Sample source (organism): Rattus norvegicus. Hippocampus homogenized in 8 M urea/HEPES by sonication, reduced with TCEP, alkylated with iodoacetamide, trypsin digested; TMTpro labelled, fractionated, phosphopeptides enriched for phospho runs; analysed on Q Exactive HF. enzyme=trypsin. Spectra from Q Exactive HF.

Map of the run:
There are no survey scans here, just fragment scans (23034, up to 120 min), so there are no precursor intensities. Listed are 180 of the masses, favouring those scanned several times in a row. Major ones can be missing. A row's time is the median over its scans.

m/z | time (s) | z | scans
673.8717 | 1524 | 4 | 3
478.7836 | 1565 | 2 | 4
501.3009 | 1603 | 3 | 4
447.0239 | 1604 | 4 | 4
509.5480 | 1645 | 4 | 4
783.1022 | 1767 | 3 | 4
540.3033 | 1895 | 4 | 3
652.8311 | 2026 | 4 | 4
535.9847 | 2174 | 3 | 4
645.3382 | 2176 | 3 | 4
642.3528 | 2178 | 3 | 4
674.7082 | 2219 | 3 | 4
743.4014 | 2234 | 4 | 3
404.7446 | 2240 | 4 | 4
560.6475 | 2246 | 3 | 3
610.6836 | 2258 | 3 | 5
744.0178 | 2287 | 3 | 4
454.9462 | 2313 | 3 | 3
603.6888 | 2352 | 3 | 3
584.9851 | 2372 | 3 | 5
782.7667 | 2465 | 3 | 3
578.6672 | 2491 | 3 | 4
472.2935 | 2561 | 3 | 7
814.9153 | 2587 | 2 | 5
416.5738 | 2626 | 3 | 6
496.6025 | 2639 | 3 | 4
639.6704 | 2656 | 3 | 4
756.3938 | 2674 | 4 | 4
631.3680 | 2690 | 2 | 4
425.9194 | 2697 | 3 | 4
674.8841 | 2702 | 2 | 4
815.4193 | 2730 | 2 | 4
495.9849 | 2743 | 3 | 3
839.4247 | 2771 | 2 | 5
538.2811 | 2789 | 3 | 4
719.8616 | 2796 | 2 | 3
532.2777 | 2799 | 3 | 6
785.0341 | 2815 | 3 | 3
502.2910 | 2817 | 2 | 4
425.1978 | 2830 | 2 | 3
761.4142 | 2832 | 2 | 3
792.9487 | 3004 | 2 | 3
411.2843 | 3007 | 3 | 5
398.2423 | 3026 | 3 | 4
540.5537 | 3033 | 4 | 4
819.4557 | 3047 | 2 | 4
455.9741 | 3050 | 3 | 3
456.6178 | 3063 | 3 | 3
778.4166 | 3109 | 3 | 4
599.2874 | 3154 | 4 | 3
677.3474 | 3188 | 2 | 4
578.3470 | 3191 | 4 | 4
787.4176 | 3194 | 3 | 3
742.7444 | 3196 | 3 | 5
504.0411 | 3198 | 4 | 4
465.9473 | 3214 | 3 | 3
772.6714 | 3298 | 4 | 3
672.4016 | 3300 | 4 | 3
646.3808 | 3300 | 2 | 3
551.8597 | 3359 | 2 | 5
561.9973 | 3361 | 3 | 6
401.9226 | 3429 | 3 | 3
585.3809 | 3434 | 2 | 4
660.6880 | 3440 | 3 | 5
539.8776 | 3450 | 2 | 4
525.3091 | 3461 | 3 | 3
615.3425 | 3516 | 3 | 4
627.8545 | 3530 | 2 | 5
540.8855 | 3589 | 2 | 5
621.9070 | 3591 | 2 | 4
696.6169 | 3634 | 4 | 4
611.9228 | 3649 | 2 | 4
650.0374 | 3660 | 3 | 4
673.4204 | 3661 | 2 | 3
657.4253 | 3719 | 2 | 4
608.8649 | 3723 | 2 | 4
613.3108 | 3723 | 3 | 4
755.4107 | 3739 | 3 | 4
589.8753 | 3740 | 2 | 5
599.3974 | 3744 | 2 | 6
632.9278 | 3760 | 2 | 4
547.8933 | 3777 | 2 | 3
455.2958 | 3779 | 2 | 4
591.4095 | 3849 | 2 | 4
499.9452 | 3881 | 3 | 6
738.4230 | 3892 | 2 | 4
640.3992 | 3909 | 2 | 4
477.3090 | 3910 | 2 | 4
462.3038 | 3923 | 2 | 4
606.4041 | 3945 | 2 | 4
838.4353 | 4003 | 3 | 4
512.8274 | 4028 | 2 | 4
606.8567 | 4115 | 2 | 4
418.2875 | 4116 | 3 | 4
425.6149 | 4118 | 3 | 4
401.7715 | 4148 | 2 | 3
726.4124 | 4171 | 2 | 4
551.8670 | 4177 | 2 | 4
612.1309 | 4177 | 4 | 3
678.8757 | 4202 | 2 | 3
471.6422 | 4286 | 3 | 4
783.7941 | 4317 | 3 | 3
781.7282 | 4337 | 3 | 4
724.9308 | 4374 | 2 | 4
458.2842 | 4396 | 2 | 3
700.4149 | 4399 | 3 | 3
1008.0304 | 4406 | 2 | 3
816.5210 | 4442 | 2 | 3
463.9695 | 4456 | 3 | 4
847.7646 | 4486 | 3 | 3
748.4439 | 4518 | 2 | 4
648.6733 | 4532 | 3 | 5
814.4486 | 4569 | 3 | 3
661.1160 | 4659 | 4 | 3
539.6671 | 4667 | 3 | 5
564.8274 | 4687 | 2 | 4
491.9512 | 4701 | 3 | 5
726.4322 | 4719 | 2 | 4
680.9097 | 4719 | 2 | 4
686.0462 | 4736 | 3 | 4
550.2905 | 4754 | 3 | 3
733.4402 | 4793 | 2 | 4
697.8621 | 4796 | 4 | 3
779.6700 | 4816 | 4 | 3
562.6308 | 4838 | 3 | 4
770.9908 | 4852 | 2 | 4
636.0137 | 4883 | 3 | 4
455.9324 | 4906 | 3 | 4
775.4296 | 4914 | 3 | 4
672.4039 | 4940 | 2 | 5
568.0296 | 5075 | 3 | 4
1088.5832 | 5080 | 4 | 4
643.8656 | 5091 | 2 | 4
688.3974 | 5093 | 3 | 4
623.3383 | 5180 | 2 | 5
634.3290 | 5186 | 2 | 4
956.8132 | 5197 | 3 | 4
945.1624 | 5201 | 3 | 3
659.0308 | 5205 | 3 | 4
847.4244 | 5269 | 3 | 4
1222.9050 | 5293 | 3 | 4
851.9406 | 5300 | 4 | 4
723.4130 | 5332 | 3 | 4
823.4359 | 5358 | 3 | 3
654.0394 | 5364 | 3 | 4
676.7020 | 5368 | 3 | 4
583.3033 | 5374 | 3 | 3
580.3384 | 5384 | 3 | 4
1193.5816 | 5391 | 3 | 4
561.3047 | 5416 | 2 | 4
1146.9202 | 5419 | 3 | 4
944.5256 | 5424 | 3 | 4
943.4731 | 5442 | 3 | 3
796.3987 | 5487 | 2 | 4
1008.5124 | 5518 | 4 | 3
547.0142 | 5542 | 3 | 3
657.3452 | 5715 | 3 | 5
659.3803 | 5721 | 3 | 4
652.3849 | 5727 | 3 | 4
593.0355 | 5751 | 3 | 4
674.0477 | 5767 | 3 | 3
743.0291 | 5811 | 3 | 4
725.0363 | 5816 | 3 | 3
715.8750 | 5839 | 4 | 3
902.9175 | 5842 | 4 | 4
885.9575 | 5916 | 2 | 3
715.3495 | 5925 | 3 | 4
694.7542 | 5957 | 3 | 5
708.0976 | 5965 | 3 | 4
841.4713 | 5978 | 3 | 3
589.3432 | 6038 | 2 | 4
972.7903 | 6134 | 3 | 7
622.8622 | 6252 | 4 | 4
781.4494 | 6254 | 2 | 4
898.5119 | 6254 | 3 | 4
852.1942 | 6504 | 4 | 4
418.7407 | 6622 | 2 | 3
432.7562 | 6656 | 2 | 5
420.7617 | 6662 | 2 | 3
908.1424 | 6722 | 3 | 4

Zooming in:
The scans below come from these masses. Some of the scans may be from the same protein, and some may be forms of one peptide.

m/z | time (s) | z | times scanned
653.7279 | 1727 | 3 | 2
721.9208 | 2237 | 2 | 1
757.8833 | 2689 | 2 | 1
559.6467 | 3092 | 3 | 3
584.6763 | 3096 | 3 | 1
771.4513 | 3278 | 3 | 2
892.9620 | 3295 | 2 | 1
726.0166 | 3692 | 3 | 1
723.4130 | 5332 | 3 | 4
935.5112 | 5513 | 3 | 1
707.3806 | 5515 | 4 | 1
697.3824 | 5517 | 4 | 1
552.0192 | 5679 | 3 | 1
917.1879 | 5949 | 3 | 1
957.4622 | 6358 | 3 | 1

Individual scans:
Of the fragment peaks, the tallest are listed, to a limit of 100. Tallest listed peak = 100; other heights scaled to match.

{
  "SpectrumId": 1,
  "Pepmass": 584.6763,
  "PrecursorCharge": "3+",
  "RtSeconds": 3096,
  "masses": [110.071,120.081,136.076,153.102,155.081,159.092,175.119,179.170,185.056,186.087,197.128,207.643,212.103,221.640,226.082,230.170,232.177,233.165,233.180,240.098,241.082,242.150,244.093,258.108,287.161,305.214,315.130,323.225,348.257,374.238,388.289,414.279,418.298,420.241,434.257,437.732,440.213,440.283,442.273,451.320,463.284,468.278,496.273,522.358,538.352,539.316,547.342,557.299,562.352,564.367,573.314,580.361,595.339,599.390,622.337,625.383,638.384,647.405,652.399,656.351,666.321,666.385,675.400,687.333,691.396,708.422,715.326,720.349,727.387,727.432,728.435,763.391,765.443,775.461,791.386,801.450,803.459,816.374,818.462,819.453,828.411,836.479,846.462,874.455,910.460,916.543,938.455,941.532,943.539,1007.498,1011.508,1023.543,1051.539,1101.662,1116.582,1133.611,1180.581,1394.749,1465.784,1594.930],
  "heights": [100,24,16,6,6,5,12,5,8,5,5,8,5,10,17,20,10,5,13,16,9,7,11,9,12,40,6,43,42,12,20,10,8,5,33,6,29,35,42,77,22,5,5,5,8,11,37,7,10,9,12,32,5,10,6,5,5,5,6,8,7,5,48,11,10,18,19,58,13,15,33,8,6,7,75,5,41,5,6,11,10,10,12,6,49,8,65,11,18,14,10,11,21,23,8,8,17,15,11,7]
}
Assigned peaks: 451.320 [y1] | 580.361 [y2] | 708.422 [y3] | 836.479 [y4] | 539.316 [y6^2] | 434.257 [b1] | 547.342 [b2] | 675.400 [b3] | 803.459 [b4] | 916.543 [b5] | 562.352 [y2-18] | 691.396 [y3-17] | 818.462 [y4-18] | 819.453 [y4-17] | 647.405 [a3] | 775.461 [a4] | 305.214 [tag ion]
Peptide matches:
- [TMTpro]-ELQQLQQEK[TMTpro], firm, 99%
Source protein: MMR_HSR1 domain containing protein RGD1359460, isoform CRA_a (Noa1, A6JCV1)

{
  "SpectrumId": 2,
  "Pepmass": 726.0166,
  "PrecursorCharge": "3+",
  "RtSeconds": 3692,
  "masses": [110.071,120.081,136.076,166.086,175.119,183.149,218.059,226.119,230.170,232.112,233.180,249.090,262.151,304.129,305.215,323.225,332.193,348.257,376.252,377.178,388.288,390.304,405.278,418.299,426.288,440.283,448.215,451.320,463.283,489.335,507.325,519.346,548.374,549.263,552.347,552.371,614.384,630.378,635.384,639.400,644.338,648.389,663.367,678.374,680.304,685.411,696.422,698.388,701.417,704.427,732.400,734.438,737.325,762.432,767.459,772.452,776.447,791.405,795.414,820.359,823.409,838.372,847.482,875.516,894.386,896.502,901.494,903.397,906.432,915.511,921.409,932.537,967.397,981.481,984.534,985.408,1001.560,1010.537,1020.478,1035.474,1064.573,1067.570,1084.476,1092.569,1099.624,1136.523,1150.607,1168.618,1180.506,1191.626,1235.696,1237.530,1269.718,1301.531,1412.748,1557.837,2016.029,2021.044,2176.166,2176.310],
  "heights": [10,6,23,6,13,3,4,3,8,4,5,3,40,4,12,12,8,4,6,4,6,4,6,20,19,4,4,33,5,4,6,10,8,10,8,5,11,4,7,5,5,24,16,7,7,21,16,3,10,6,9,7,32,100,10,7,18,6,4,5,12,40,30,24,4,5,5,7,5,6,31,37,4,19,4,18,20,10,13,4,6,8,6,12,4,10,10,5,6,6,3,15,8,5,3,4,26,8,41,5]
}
Assigned peaks: 175.119 [y1] | 262.151 [y2] | 377.178 [y3] | 448.215 [y4] | 549.263 [y5] | 680.304 [y6] | 737.325 [y7] | 838.372 [y8] | 985.408 [y9] | 1084.476 [y10] | 1301.531 [y12] | 418.299 [b1] | 519.346 [b2] | 648.389 [b3] | 762.432 [b4] | 875.516 [b5] | 932.537 [b6] | 1092.569 [b7] | 1191.626 [b8] | 820.359 [y8-18] | 921.409 [y9-64] | 967.397 [y9-18] | 1020.478 [y10-64] | 1180.506 [y11-64] | 1237.530 [y12-64] | 630.378 [b3-18] | 915.511 [b6-17] | 390.304 [a1] | 734.438 [a4] | 1064.573 [a7] | 305.215 [tag ion]
Peptide matches:
- [TMTpro]-ITENIGC[Carbamidomethyl]VM[Oxidation]TGMTADSR, firm, 99%
Source protein: Proteasome subunit alpha type-6 (Psma6, P60901)

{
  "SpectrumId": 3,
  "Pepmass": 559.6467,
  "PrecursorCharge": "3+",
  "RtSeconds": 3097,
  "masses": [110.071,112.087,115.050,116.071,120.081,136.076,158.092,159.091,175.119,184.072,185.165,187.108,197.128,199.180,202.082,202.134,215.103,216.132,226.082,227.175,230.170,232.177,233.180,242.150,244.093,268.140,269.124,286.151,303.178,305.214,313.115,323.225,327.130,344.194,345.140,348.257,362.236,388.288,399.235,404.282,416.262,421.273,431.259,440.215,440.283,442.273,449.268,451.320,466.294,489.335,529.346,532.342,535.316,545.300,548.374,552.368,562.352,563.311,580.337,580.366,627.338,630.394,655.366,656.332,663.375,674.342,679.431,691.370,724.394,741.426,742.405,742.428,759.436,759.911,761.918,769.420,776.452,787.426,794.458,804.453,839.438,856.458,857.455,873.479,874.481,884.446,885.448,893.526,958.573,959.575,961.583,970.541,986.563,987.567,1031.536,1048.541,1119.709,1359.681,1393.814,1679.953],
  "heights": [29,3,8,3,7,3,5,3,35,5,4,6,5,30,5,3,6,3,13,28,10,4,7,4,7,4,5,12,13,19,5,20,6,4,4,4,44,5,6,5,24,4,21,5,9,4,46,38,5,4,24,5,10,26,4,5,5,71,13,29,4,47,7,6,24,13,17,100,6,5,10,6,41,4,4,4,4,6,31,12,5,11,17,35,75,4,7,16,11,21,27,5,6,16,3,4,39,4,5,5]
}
Assigned peaks: 175.119 [y1] | 303.178 [y2] | 416.262 [y3] | 529.346 [y4] | 630.394 [y5] | 759.436 [y6] | 873.479 [y7] | 986.563 [y8] | 362.236 [b1] | 449.268 [b2] | 563.311 [b3] | 691.370 [b4] | 804.453 [b5] | 158.092 [y1-17] | 286.151 [y2-17] | 399.235 [y3-17] | 741.426 [y6-18] | 742.405 [y6-17] | 856.458 [y7-17] | 431.259 [b2-18] | 545.300 [b3-18] | 674.342 [b4-17] | 787.426 [b5-17] | 421.273 [a2] | 535.316 [a3] | 663.375 [a4] | 184.072 [SN-18 internal] | 199.180 [LL-28 internal] | 202.082 [SN internal] | 226.082 [NE-18 internal] | 227.175 [LL internal] | 242.150 [QL internal] | 244.093 [NE internal] | 327.130 [NET-18 internal] | 345.140 [NET internal] | 112.087 [imm. R-17] | 305.214 [tag ion]
Peptide matches:
- [TMTpro]-GSNQLNETLLQR, firm, 99%
Source protein: Aromatic-L-amino-acid decarboxylase (Ddc, P14173)

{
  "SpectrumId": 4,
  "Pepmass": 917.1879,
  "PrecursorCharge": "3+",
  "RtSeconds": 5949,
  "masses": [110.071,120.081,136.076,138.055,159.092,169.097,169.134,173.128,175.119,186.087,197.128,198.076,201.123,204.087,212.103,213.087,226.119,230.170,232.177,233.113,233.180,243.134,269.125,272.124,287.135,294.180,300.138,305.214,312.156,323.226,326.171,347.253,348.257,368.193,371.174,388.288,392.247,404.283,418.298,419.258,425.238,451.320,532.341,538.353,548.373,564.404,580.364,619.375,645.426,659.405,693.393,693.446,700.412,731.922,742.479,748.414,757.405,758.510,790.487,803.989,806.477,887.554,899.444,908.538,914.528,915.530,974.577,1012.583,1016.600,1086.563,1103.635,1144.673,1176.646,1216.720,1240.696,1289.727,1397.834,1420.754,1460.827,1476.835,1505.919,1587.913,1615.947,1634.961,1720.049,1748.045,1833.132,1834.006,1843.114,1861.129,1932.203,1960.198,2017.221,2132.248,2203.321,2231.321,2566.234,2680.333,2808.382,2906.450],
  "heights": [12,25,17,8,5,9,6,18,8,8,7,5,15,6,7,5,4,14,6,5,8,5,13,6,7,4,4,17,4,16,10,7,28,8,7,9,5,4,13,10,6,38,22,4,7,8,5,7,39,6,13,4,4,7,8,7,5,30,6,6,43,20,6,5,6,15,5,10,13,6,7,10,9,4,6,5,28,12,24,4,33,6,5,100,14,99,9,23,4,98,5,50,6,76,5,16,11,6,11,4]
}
Assigned peaks: 233.113 [y2] | 419.258 [b1] | 532.341 [b2] | 645.426 [b3] | 758.510 [b4] | 887.554 [b5] | 1016.600 [b6] | 1505.919 [b8] | 1634.961 [b9] | 1748.045 [b10] | 1861.129 [b11] | 1960.198 [b12] | 2017.221 [b13] | 2132.248 [b14] | 2231.321 [b15] | 1144.673 [b16^2] | 1843.114 [b11-18] | 1720.049 [a10] | 1833.132 [a11] | 1932.203 [a12] | 2203.321 [a15] | 173.128 [TV-28 internal] | 186.087 [GQ internal] | 201.123 [TV internal] | 243.134 [LE internal] | 269.125 [GQT-18 internal] | 272.124 [VGD internal] | 287.135 [GQT internal] | 619.375 [EGK[TMTpro] internal] | 748.414 [EEGK[TMTpro] internal] | 305.214 [tag ion]
Peptide matches:
- [TMTpro]-NIILEEGK[TMTpro]EILVGDVGQTVD, firm, 99%
Source protein: Cofilin-1 (Cfl1, P45592)

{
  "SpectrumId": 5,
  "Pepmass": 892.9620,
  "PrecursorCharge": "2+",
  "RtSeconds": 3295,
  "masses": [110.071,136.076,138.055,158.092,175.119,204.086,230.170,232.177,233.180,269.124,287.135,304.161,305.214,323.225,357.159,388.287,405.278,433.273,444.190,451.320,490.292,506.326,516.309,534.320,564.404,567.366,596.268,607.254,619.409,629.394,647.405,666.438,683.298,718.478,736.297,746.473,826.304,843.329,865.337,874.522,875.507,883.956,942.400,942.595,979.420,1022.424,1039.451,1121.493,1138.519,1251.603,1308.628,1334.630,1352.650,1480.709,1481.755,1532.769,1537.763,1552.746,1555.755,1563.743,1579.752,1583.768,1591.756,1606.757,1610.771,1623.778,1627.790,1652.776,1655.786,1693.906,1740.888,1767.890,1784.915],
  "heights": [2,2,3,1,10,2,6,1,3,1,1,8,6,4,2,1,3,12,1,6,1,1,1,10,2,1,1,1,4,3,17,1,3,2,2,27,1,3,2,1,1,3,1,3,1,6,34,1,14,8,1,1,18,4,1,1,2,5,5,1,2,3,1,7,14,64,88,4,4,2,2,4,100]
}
Assigned peaks: 175.119 [y1] | 304.161 [y2] | 596.268 [y4] | 683.298 [y5] | 843.329 [y6] | 942.400 [y7] | 1039.451 [y8] | 1138.519 [y9] | 1251.603 [y10] | 1352.650 [y11] | 433.273 [b1] | 534.320 [b2] | 647.405 [b3] | 746.473 [b4] | 942.595 [b6] | 1481.755 [b10] | 158.092 [y1-17] | 287.135 [y2-17] | 826.304 [y6-17] | 1022.424 [y8-17] | 1121.493 [y9-17] | 1334.630 [y11-18] | 516.309 [b2-18] | 629.394 [b3-18] | 405.278 [a1] | 506.326 [a2] | 619.409 [a3] | 718.478 [a4] | 883.956 [precursor-18^2] | 1784.915 [precursor] | 357.159 [PVC[Carbamidomethyl] internal] | 444.190 [PVC[Carbamidomethyl]S internal] | 607.254 [PVC[Carbamidomethyl]SY internal] | 736.297 [PVC[Carbamidomethyl]SYE internal] | 136.076 [imm. Y] | 305.214 [tag ion]
Peptide matches:
- [TMTpro]-QTIVPVC[Carbamidomethyl]SYEER, firm, 99%
Source protein: GDNF family receptor alpha-1 (Gfra1, Q62997)

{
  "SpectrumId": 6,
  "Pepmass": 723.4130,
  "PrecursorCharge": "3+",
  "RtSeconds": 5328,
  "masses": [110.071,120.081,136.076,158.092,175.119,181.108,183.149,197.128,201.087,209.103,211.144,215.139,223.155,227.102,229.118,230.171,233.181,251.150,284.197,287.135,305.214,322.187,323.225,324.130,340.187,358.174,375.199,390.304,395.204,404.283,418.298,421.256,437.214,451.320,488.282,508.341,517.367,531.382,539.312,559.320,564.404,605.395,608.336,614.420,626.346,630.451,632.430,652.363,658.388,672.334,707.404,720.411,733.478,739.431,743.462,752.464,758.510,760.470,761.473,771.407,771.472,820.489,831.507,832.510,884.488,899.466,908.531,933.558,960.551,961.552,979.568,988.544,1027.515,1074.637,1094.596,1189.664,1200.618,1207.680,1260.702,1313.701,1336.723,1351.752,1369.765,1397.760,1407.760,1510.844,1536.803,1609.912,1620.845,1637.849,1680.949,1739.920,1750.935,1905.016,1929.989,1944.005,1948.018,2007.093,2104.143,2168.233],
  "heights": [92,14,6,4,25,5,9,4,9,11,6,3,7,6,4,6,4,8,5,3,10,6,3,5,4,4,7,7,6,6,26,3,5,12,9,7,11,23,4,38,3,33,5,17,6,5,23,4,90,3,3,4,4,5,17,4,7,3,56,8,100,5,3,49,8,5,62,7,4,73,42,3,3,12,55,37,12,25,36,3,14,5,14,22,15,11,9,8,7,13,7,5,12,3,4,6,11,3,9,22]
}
Assigned peaks: 175.119 [y1] | 375.199 [y3] | 488.282 [y4] | 559.320 [y5] | 658.388 [y6] | 771.472 [y7] | 908.531 [y8] | 979.568 [y9] | 1094.596 [y10] | 1207.680 [y11] | 1336.723 [y12] | 1407.760 [y13] | 1536.803 [y14] | 1637.849 [y15] | 1750.935 [y16] | 418.298 [b1] | 531.382 [b2] | 632.430 [b3] | 761.473 [b4] | 832.510 [b5] | 961.552 [b6] | 1074.637 [b7] | 1189.664 [b8] | 1260.702 [b9] | 1397.760 [b10] | 1510.844 [b11] | 1609.912 [b12] | 1680.949 [b13] | 158.092 [y1-17] | 287.135 [y2-17] | 358.174 [y3-17] | 614.420 [b3-18] | 743.462 [b4-18] | 390.304 [a1] | 733.478 [a4] | 933.558 [a6] | 1369.765 [a10] | 2168.233 [precursor] | 181.108 [AH-28 internal] | 197.128 [LT-18 internal] | 201.087 [EA internal] | 209.103 [AH internal] | 215.139 [LT internal] | 223.155 [HL-28 internal] | 229.118 [ID internal] | 251.150 [HL internal] | 284.197 [LVA internal] | 322.187 [AHL internal] | 324.130 [DAH internal] | 421.256 [AHLV internal] | 437.214 [IDAH internal] | 110.071 [imm. H] | 305.214 [tag ion]
Peptide matches:
- [TMTpro]-ILTEAEIDAHLVALAER, firm, 99%
Source protein: Proteasome subunit alpha type-6 (Psma6, P60901)

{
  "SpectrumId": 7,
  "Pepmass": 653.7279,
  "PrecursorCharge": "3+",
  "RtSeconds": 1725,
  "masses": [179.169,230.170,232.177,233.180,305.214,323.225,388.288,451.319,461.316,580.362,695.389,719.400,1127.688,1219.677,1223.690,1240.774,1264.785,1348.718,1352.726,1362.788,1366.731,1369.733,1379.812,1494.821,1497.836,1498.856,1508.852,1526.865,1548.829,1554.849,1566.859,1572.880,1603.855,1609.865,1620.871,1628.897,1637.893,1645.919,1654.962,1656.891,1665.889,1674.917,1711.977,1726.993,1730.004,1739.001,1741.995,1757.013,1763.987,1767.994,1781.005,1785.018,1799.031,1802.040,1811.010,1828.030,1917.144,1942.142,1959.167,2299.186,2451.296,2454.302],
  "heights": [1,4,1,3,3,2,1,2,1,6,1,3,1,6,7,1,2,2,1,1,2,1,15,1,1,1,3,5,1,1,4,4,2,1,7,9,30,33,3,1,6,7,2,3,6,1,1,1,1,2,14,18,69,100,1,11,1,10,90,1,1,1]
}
Assigned peaks: 451.319 [y1] | 580.362 [y2] | 695.389 [y3] | 1127.688 [y4] | 1240.774 [y5] | 1498.856 [y7] | 461.316 [b1] | 719.400 [b3] | 1264.785 [b5] | 1379.812 [b6] | 1508.852 [b7] | 1362.788 [b6-17] | 1959.167 [precursor] | 305.214 [tag ion]
Peptide matches:
- [TMTpro]-REEIK[TMTpro]DEK[TMTpro], good, 90%
Source protein: a variant or close relative of Non-muscle caldesmon (Cald1, Q62736)

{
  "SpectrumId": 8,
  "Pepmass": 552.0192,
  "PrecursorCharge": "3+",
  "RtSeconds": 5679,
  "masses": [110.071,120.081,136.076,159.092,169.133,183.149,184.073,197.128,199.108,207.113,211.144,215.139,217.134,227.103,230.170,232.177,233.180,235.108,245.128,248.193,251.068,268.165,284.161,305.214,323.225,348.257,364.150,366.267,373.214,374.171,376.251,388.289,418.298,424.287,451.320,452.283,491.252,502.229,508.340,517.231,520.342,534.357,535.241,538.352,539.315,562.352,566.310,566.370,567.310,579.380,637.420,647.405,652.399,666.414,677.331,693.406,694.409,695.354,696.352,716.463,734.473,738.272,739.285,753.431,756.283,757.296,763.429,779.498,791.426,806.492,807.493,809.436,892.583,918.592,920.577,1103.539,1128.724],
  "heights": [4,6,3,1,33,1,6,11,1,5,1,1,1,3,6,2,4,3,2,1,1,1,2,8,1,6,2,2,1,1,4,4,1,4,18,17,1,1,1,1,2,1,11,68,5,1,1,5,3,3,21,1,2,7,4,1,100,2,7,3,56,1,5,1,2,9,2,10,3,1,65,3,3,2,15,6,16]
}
Assigned peaks: 451.320 [y1] | 538.352 [y2] | 637.420 [y3] | 734.473 [y4] | 452.283 [b1] | 694.409 [b3] | 807.493 [b4] | 920.577 [b5] | 520.342 [y2-18] | 716.463 [y4-18] | 666.414 [a3] | 779.498 [a4] | 892.583 [a5] | 169.133 [PV-28 internal] | 183.149 [LP-28 internal] | 197.128 [PV internal] | 211.144 [LP internal] | 284.161 [PVS internal] | 120.081 [imm. F] | 305.214 [tag ion]
Peptide matches:
- [TMTpro]-FLELLPVSK[TMTpro], firm, 99%
Source protein: Mediator of RNA polymerase II transcription subunit 23 (Med23, Q5EB59)

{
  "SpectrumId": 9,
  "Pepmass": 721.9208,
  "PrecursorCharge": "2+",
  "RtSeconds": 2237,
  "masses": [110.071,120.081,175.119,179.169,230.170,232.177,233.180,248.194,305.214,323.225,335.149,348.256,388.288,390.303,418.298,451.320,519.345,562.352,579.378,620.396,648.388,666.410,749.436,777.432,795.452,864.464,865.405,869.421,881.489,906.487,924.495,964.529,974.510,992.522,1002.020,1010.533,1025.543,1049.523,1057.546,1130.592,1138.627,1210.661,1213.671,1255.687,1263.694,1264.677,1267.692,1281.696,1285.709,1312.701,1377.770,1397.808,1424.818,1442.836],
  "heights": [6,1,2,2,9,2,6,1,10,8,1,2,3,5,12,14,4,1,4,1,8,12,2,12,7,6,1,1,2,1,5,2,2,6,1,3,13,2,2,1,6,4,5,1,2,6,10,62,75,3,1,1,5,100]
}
Assigned peaks: 451.320 [y1] | 579.378 [y2] | 666.410 [y3] | 795.452 [y4] | 924.495 [y5] | 1025.543 [y6] | 418.298 [b1] | 519.345 [b2] | 648.388 [b3] | 777.432 [b4] | 864.464 [b5] | 992.522 [b6] | 562.352 [y2-17] | 906.487 [y5-18] | 974.510 [b6-18] | 390.303 [a1] | 620.396 [a3] | 749.436 [a4] | 964.529 [a6] | 1442.836 [precursor] | 305.214 [tag ion]
Peptide matches:
- [TMTpro]-LTEESQK[TMTpro], firm, 99%
Source protein: Nicotinate phosphoribosyltransferase (Naprt, Q6XQN1)

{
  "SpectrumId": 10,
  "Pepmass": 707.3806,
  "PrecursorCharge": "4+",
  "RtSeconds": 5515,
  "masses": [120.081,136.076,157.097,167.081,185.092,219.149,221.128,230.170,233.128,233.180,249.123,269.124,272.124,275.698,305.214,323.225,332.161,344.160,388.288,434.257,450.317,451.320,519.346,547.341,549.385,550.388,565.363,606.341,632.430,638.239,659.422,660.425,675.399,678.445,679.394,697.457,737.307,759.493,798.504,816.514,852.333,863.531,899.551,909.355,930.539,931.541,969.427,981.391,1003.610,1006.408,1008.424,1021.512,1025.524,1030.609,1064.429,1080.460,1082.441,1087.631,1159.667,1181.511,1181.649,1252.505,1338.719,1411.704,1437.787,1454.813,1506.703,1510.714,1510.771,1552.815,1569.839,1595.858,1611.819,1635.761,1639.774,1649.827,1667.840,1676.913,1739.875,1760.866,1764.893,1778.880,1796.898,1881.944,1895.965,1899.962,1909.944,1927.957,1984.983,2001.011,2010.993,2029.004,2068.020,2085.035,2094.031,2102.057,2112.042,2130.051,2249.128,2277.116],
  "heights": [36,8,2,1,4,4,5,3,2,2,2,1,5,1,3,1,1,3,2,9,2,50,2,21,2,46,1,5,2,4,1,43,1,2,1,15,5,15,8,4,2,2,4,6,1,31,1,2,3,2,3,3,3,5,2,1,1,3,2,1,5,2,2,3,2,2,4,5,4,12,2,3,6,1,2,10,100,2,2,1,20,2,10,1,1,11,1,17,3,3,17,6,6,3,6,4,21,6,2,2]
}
Assigned peaks: 451.320 [y1] | 550.388 [y2] | 275.698 [y2^2] | 697.457 [y3] | 798.504 [y4] | 899.551 [y5] | 1159.667 [y7] | 1411.704 [y9] | 1510.771 [y10] | 1611.819 [y11] | 1739.875 [y12] | 1796.898 [y13] | 1895.965 [y14] | 2010.993 [y15] | 2068.020 [y16] | 434.257 [b1] | 547.341 [b2] | 660.425 [b3] | 759.493 [b4] | 816.514 [b5] | 931.541 [b6] | 1030.609 [b7] | 1087.631 [b8] | 1552.815 [b12] | 1667.840 [b13] | 1764.893 [b14] | 1927.957 [b15] | 2029.004 [b16] | 2130.051 [b17] | 2277.116 [b18] | 1778.880 [y13-18] | 1649.827 [b13-18] | 1909.944 [b15-18] | 2112.042 [b17-18] | 519.346 [a2] | 632.430 [a3] | 1899.962 [a15] | 2001.011 [a16] | 2102.057 [a17] | 2249.128 [a18] | 157.097 [VG internal] | 221.128 [TF-28 internal] | 249.123 [TF internal] | 272.124 [VGD internal] | 120.081 [imm. F] | 136.076 [imm. Y] | 305.214 [tag ion]
Peptide matches:
- [TMTpro]-EILVGDVGQTVDDPYTTFVK[TMTpro] plus a sodium ion in place of a proton (+21.982 Da), site not determined, good, 90%
Source protein: Cofilin-1 (Cfl1, P45592)

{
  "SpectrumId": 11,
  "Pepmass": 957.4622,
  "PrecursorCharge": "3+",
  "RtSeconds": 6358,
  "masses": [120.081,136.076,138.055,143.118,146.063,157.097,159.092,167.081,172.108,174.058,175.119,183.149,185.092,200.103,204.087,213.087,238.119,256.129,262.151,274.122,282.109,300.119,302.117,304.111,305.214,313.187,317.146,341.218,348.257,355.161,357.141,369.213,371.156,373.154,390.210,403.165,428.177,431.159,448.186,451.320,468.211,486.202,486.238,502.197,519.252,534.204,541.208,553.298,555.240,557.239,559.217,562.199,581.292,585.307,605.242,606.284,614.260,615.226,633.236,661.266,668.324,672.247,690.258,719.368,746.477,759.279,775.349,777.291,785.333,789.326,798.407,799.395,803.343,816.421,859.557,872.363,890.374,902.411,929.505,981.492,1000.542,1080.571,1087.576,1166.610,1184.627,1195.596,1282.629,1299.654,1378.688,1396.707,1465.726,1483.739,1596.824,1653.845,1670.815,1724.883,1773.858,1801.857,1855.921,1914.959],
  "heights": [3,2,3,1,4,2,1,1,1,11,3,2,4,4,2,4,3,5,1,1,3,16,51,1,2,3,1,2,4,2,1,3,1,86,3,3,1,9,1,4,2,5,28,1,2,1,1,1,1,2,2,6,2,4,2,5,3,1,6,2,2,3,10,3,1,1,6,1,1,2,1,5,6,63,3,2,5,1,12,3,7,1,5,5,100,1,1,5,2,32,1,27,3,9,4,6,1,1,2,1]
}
Assigned peaks: 175.119 [y1] | 262.151 [y2] | 390.210 [y3] | 519.252 [y4] | 606.284 [y5] | 719.368 [y6] | 816.421 [y7] | 929.505 [y8] | 1000.542 [y9] | 1087.576 [y10] | 1184.627 [y11] | 1299.654 [y12] | 1396.707 [y13] | 1483.739 [y14] | 1596.824 [y15] | 1653.845 [y16] | 1724.883 [y17] | 1855.921 [y18] | 174.058 [b1] | 302.117 [b2] | 373.154 [b3] | 486.238 [b4] | 585.307 [b5] | 798.407 [y7-18] | 799.395 [y7-17] | 1166.610 [y11-18] | 1282.629 [y12-17] | 1378.688 [y13-18] | 1465.726 [y14-18] | 146.063 [a1] | 274.122 [a2] | 157.097 [PS-28 internal] | 167.081 [PS-18 internal] | 172.108 [QA-28 internal] | 185.092 [PS internal] | 200.103 [QA internal] | 213.087 [PD internal] | 238.119 [PSA-18 internal] | 256.129 [PSA internal] | 282.109 [PSD-18 internal] | 300.119 [PSD internal] | 313.187 [QAL internal] | 369.213 [PSAL internal] | 371.156 [DPSA internal] | 431.159 [PSDM internal] | 468.211 [PDPSA internal] | 562.199 [PSDMM internal] | 581.292 [PDPSAL internal] | 633.236 [PSDMMA internal]
Peptide matches:
- [Acetyl]-MQALVPSDMMAGISPDPSALPLSEQSR, firm, 99%
Source protein: Zinc finger protein 483 (Zfp483, A6KDV6)

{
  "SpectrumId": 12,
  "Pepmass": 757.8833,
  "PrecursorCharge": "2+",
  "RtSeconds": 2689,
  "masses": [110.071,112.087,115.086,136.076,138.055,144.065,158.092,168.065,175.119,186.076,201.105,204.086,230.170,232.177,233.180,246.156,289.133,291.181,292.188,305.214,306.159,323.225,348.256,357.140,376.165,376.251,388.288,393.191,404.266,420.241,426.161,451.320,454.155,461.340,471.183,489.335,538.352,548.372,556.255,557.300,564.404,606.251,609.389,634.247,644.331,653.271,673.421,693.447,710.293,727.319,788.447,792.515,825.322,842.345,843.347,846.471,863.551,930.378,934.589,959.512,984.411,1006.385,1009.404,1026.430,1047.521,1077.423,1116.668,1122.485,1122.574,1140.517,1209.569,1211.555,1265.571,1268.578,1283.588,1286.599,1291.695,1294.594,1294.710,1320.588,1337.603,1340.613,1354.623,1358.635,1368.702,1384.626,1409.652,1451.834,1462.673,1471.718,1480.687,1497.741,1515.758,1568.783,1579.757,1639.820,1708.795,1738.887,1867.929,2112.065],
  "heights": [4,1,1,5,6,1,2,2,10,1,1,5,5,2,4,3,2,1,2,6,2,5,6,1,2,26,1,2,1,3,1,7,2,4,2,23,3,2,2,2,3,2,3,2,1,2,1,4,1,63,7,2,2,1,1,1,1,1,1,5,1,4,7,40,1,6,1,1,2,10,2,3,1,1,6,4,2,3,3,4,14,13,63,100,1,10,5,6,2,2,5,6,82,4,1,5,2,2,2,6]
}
Assigned peaks: 175.119 [y1] | 306.159 [y2] | 393.191 [y3] | 556.255 [y4] | 727.319 [y6] | 842.345 [y7] | 1026.430 [y9] | 376.251 [b1] | 489.335 [b2] | 673.421 [b4] | 788.447 [b5] | 959.512 [b7] | 1122.574 [b8] | 158.092 [y1-17] | 289.133 [y2-17] | 376.165 [y3-17] | 653.271 [y5-17] | 710.293 [y6-17] | 825.322 [y7-17] | 1009.404 [y9-17] | 1122.485 [y10-17] | 348.256 [a1] | 461.340 [a2] | 357.140 [PSDG internal] | 471.183 [PSDGN internal] | 634.247 [PSDGNY internal] | 112.087 [imm. R-17] | 136.076 [imm. Y] | 305.214 [tag ion] | 843.347 [y7 isotope]
Peptide matches:
- [TMTpro]-AIPSDGNYSMR, firm, 99%
Source protein: Aromatic-L-amino-acid decarboxylase (Ddc, P14173)

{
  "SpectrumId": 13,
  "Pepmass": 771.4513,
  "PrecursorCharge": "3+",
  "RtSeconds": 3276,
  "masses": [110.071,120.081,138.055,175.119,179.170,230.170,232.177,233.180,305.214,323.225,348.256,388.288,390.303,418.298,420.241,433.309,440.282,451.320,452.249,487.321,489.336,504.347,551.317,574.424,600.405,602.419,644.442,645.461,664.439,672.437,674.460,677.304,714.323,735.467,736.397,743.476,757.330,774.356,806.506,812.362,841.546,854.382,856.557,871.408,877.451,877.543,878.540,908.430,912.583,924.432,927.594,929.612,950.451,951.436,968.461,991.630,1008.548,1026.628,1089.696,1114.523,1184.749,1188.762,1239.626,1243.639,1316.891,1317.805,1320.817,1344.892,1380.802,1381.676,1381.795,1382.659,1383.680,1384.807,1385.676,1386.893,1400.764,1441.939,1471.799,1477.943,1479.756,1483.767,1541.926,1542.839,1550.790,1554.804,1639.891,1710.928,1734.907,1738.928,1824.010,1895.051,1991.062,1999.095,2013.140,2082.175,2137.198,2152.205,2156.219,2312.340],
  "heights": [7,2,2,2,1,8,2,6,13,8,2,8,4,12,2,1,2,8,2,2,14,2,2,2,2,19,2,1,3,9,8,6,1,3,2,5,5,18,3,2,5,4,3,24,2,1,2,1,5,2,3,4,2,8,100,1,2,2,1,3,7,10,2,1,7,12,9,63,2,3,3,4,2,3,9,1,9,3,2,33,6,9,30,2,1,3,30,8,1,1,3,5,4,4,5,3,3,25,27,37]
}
Assigned peaks: 175.119 [y1] | 677.304 [y6] | 774.356 [y7] | 871.408 [y8] | 968.461 [y9] | 1400.764 [y10] | 1471.799 [y11] | 736.397 [y11^2] | 1542.839 [y12] | 1639.891 [y13] | 1710.928 [y14] | 1824.010 [y15] | 1895.051 [y16] | 418.298 [b1] | 489.336 [b2] | 602.419 [b3] | 841.546 [b6] | 912.583 [b7] | 1344.892 [b8] | 1441.939 [b9] | 757.330 [y7-17] | 854.382 [y8-17] | 950.451 [y9-18] | 951.436 [y9-17] | 664.439 [b8-17^2] | 390.303 [a1] | 574.424 [a3] | 1316.891 [a8] | 2312.340 [precursor] | 504.347 [AK[TMTpro] internal] | 672.437 [PAAK[TMTpro] internal] | 305.214 [tag ion]
Peptide matches:
- [TMTpro]-LALAPAAK[TMTpro]PPPPGTC[Carbamidomethyl]SR, firm, 99%
Source protein: Cytoplasmic tRNA 2-thiolation protein 1 (Ctu1, B1WBV0)

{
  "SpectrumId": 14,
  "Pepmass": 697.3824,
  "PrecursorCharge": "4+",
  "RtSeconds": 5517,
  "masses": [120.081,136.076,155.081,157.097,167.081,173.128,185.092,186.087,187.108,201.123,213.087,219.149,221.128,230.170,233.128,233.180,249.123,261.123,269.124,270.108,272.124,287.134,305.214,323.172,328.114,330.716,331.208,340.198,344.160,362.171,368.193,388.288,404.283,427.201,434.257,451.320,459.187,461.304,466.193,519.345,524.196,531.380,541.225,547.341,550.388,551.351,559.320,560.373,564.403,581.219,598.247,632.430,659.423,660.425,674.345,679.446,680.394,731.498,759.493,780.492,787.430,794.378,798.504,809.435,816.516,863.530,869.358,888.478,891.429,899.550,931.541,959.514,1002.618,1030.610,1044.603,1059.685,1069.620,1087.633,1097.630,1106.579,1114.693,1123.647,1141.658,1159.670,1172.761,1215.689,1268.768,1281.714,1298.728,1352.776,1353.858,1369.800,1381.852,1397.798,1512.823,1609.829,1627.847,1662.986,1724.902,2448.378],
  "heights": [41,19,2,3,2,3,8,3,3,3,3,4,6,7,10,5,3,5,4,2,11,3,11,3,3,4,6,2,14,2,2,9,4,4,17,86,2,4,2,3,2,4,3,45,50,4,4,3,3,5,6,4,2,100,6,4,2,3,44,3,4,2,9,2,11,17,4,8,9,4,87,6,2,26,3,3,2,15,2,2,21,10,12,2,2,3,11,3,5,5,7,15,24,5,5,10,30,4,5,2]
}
Assigned peaks: 451.320 [y1] | 550.388 [y2] | 798.504 [y4] | 899.550 [y5] | 1159.670 [y7] | 434.257 [b1] | 547.341 [b2] | 660.425 [b3] | 759.493 [b4] | 816.516 [b5] | 931.541 [b6] | 1030.610 [b7] | 1087.633 [b8] | 1215.689 [b9] | 1298.728 [b10] | 1397.798 [b11] | 1512.823 [b12] | 1627.847 [b13] | 1724.902 [b14] | 679.446 [y3-18] | 780.492 [y4-18] | 1044.603 [y6-18] | 1141.658 [y7-18] | 1069.620 [b8-18] | 1609.829 [b13-18] | 519.345 [a2] | 632.430 [a3] | 731.498 [a4] | 1002.618 [a7] | 1369.800 [a11] | 157.097 [VG internal] | 185.092 [DP-28 internal] | 186.087 [GQ internal] | 213.087 [DP internal] | 221.128 [TF-28 internal] | 233.128 [PY-28 internal] | 249.123 [TF internal] | 261.123 [PY internal] | 269.124 [GQT[Dehydrated] internal] | 272.124 [VGD internal] | 328.114 [DDP internal] | 344.160 [PYT-18 internal] | 362.171 [PYT internal] | 368.193 [VGQT[Dehydrated] internal] | 120.081 [imm. F] | 136.076 [imm. Y] | 305.214 [tag ion]
Peptide matches:
- [TMTpro]-EILVGDVGQT[Dehydrated]VDDPYTTFVK[TMTpro], tentative, 45%
- [TMTpro]-EILVGDVGQTVD[Dehydrated]DPYTTFVK[TMTpro], speculative, 15%
- [TMTpro]-EILVGDVGQTVDDPYT[Dehydrated]TFVK[TMTpro], speculative, 10%
- [TMTpro]-EILVGDVGQTVDD[Dehydrated]PYTTFVK[TMTpro], speculative, 10%
The doubt is over which residue is modified.
Source protein: Cofilin-1 (Cfl1, P45592), if the peptide is right

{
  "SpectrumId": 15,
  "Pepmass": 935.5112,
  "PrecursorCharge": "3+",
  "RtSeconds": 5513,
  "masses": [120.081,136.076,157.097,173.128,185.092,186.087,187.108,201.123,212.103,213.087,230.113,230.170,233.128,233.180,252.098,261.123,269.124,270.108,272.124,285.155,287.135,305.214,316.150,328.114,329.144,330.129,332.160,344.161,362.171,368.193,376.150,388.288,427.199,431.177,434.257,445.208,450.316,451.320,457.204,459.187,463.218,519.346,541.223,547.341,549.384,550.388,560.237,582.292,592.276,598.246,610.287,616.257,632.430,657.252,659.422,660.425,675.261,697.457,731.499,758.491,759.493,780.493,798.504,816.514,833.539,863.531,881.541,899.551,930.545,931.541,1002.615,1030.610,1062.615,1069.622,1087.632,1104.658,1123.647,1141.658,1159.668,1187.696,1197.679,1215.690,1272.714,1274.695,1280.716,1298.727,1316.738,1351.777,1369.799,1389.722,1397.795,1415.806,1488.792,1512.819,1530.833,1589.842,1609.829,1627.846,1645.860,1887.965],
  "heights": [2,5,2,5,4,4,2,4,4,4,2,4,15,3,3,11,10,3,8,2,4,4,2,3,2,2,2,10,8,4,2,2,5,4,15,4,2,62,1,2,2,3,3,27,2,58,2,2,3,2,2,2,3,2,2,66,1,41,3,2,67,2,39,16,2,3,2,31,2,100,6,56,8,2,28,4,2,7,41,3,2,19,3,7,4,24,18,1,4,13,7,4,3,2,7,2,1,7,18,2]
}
Compared with scan 10, the neutral mass is about 21.98 Da lighter. Recurring here: that scan's b7, b8, y1, y2, y3, y4, y5 and y7. Shifted by that mass: that scan's b12 to 1530.833, b13 to 1645.860, y9 to 1389.722, y10 to 1488.792, y11 to 1589.842.
Assigned peaks: 451.320 [y1] | 550.388 [y2] | 697.457 [y3] | 798.504 [y4] | 899.551 [y5] | 1062.615 [y6] | 1159.668 [y7] | 1274.695 [y8] | 1389.722 [y9] | 1488.792 [y10] | 1589.842 [y11] | 434.257 [b1] | 547.341 [b2] | 660.425 [b3] | 759.493 [b4] | 816.514 [b5] | 931.541 [b6] | 1030.610 [b7] | 1087.632 [b8] | 1215.690 [b9] | 1316.738 [b10] | 1415.806 [b11] | 1530.833 [b12] | 1645.860 [b13] | 780.493 [y4-18] | 881.541 [y5-18] | 1141.658 [y7-18] | 1069.622 [b8-18] | 1197.679 [b9-18] | 1298.727 [b10-18] | 1397.795 [b11-18] | 1512.819 [b12-18] | 1627.846 [b13-18] | 1887.965 [b15-18] | 519.346 [a2] | 632.430 [a3] | 731.499 [a4] | 1002.615 [a7] | 1187.696 [a9] | 157.097 [VG internal] | 173.128 [TV-28 internal] | 185.092 [DP-28 internal] | 186.087 [GQ internal] | 201.123 [TV internal] | 212.103 [QT-18 internal] | 213.087 [DP internal] | 230.113 [QT internal] | 233.128 [PY-28 internal] | 261.123 [PY internal] | 269.124 [GQT-18 internal] | 272.124 [VGD internal] | 285.155 [VGQ internal] | 287.135 [GQT internal] | 316.150 [TVD internal] | 328.114 [DDP internal] | 329.144 [GDVG internal] | 330.129 [VDD internal] | 344.161 [PYT-18 internal] | 362.171 [PYT internal] | 376.150 [DPY internal] | 431.177 [TVDD internal] | 463.218 [PYTT internal] | 610.287 [PYTTF internal] | 120.081 [imm. F] | 136.076 [imm. Y] | 305.214 [tag ion]
Peptide matches:
- [TMTpro]-EILVGDVGQTVDDPYTTFVK[TMTpro], firm, 99%
Source protein: Cofilin-1 (Cfl1, P45592)

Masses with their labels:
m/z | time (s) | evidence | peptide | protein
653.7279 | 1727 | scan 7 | [TMTpro]-REEIK[TMTpro]DEK[TMTpro] | a variant or close relative of Cald1
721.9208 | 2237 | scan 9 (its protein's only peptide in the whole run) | [TMTpro]-LTEESQK[TMTpro] | Naprt (rests on one peptide)
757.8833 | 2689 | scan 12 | [TMTpro]-AIPSDGNYSMR | Ddc
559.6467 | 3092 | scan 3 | [TMTpro]-GSNQLNETLLQR | Ddc
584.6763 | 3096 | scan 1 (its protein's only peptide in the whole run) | [TMTpro]-ELQQLQQEK[TMTpro] | Noa1 (rests on one peptide)
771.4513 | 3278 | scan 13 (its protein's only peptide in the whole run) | [TMTpro]-LALAPAAK[TMTpro]PPPPGTC[Carbamidomethyl]SR | Ctu1 (rests on one peptide)
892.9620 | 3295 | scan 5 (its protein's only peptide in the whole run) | [TMTpro]-QTIVPVC[Carbamidomethyl]SYEER | Gfra1 (rests on one peptide)
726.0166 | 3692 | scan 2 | [TMTpro]-ITENIGC[Carbamidomethyl]VM[Oxidation]TGMTADSR | Psma6
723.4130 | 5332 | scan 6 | [TMTpro]-ILTEAEIDAHLVALAER | Psma6
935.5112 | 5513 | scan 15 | [TMTpro]-EILVGDVGQTVDDPYTTFVK[TMTpro] | Cfl1
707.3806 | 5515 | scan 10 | [TMTpro]-EILVGDVGQTVDDPYTTFVK[TMTpro] with a sodium ion in place of a proton (+21.982 Da); the site is not settled | Cfl1
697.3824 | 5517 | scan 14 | [TMTpro]-EILVGDVGQT[Dehydrated]VDDPYTTFVK[TMTpro] (only a guess) | Cfl1, if the peptide is right
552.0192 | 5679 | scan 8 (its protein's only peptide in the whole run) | [TMTpro]-FLELLPVSK[TMTpro] | Med23 (rests on one peptide)
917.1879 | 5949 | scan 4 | [TMTpro]-NIILEEGK[TMTpro]EILVGDVGQTVD | Cfl1
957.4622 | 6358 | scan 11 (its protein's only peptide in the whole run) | [Acetyl]-MQALVPSDMMAGISPDPSALPLSEQSR | Zfp483 (rests on one peptide)

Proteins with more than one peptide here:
- Scans 2 and 6: 2 peptides of Proteasome subunit alpha type-6 (Psma6, P60901). These scans cover residues 72-88 and 229-245 of its 246 residues.
- Scans 3 and 12: 2 peptides of Aromatic-L-amino-acid decarboxylase (Ddc, P14173). These scans cover residues 208-218 and 415-426 of its 480 residues.
- Scans 4, 10 and 15: 2 peptides of Cofilin-1 (Cfl1, P45592). These scans cover residues 46-73 of its 166 residues. Scan 14 may belong here too.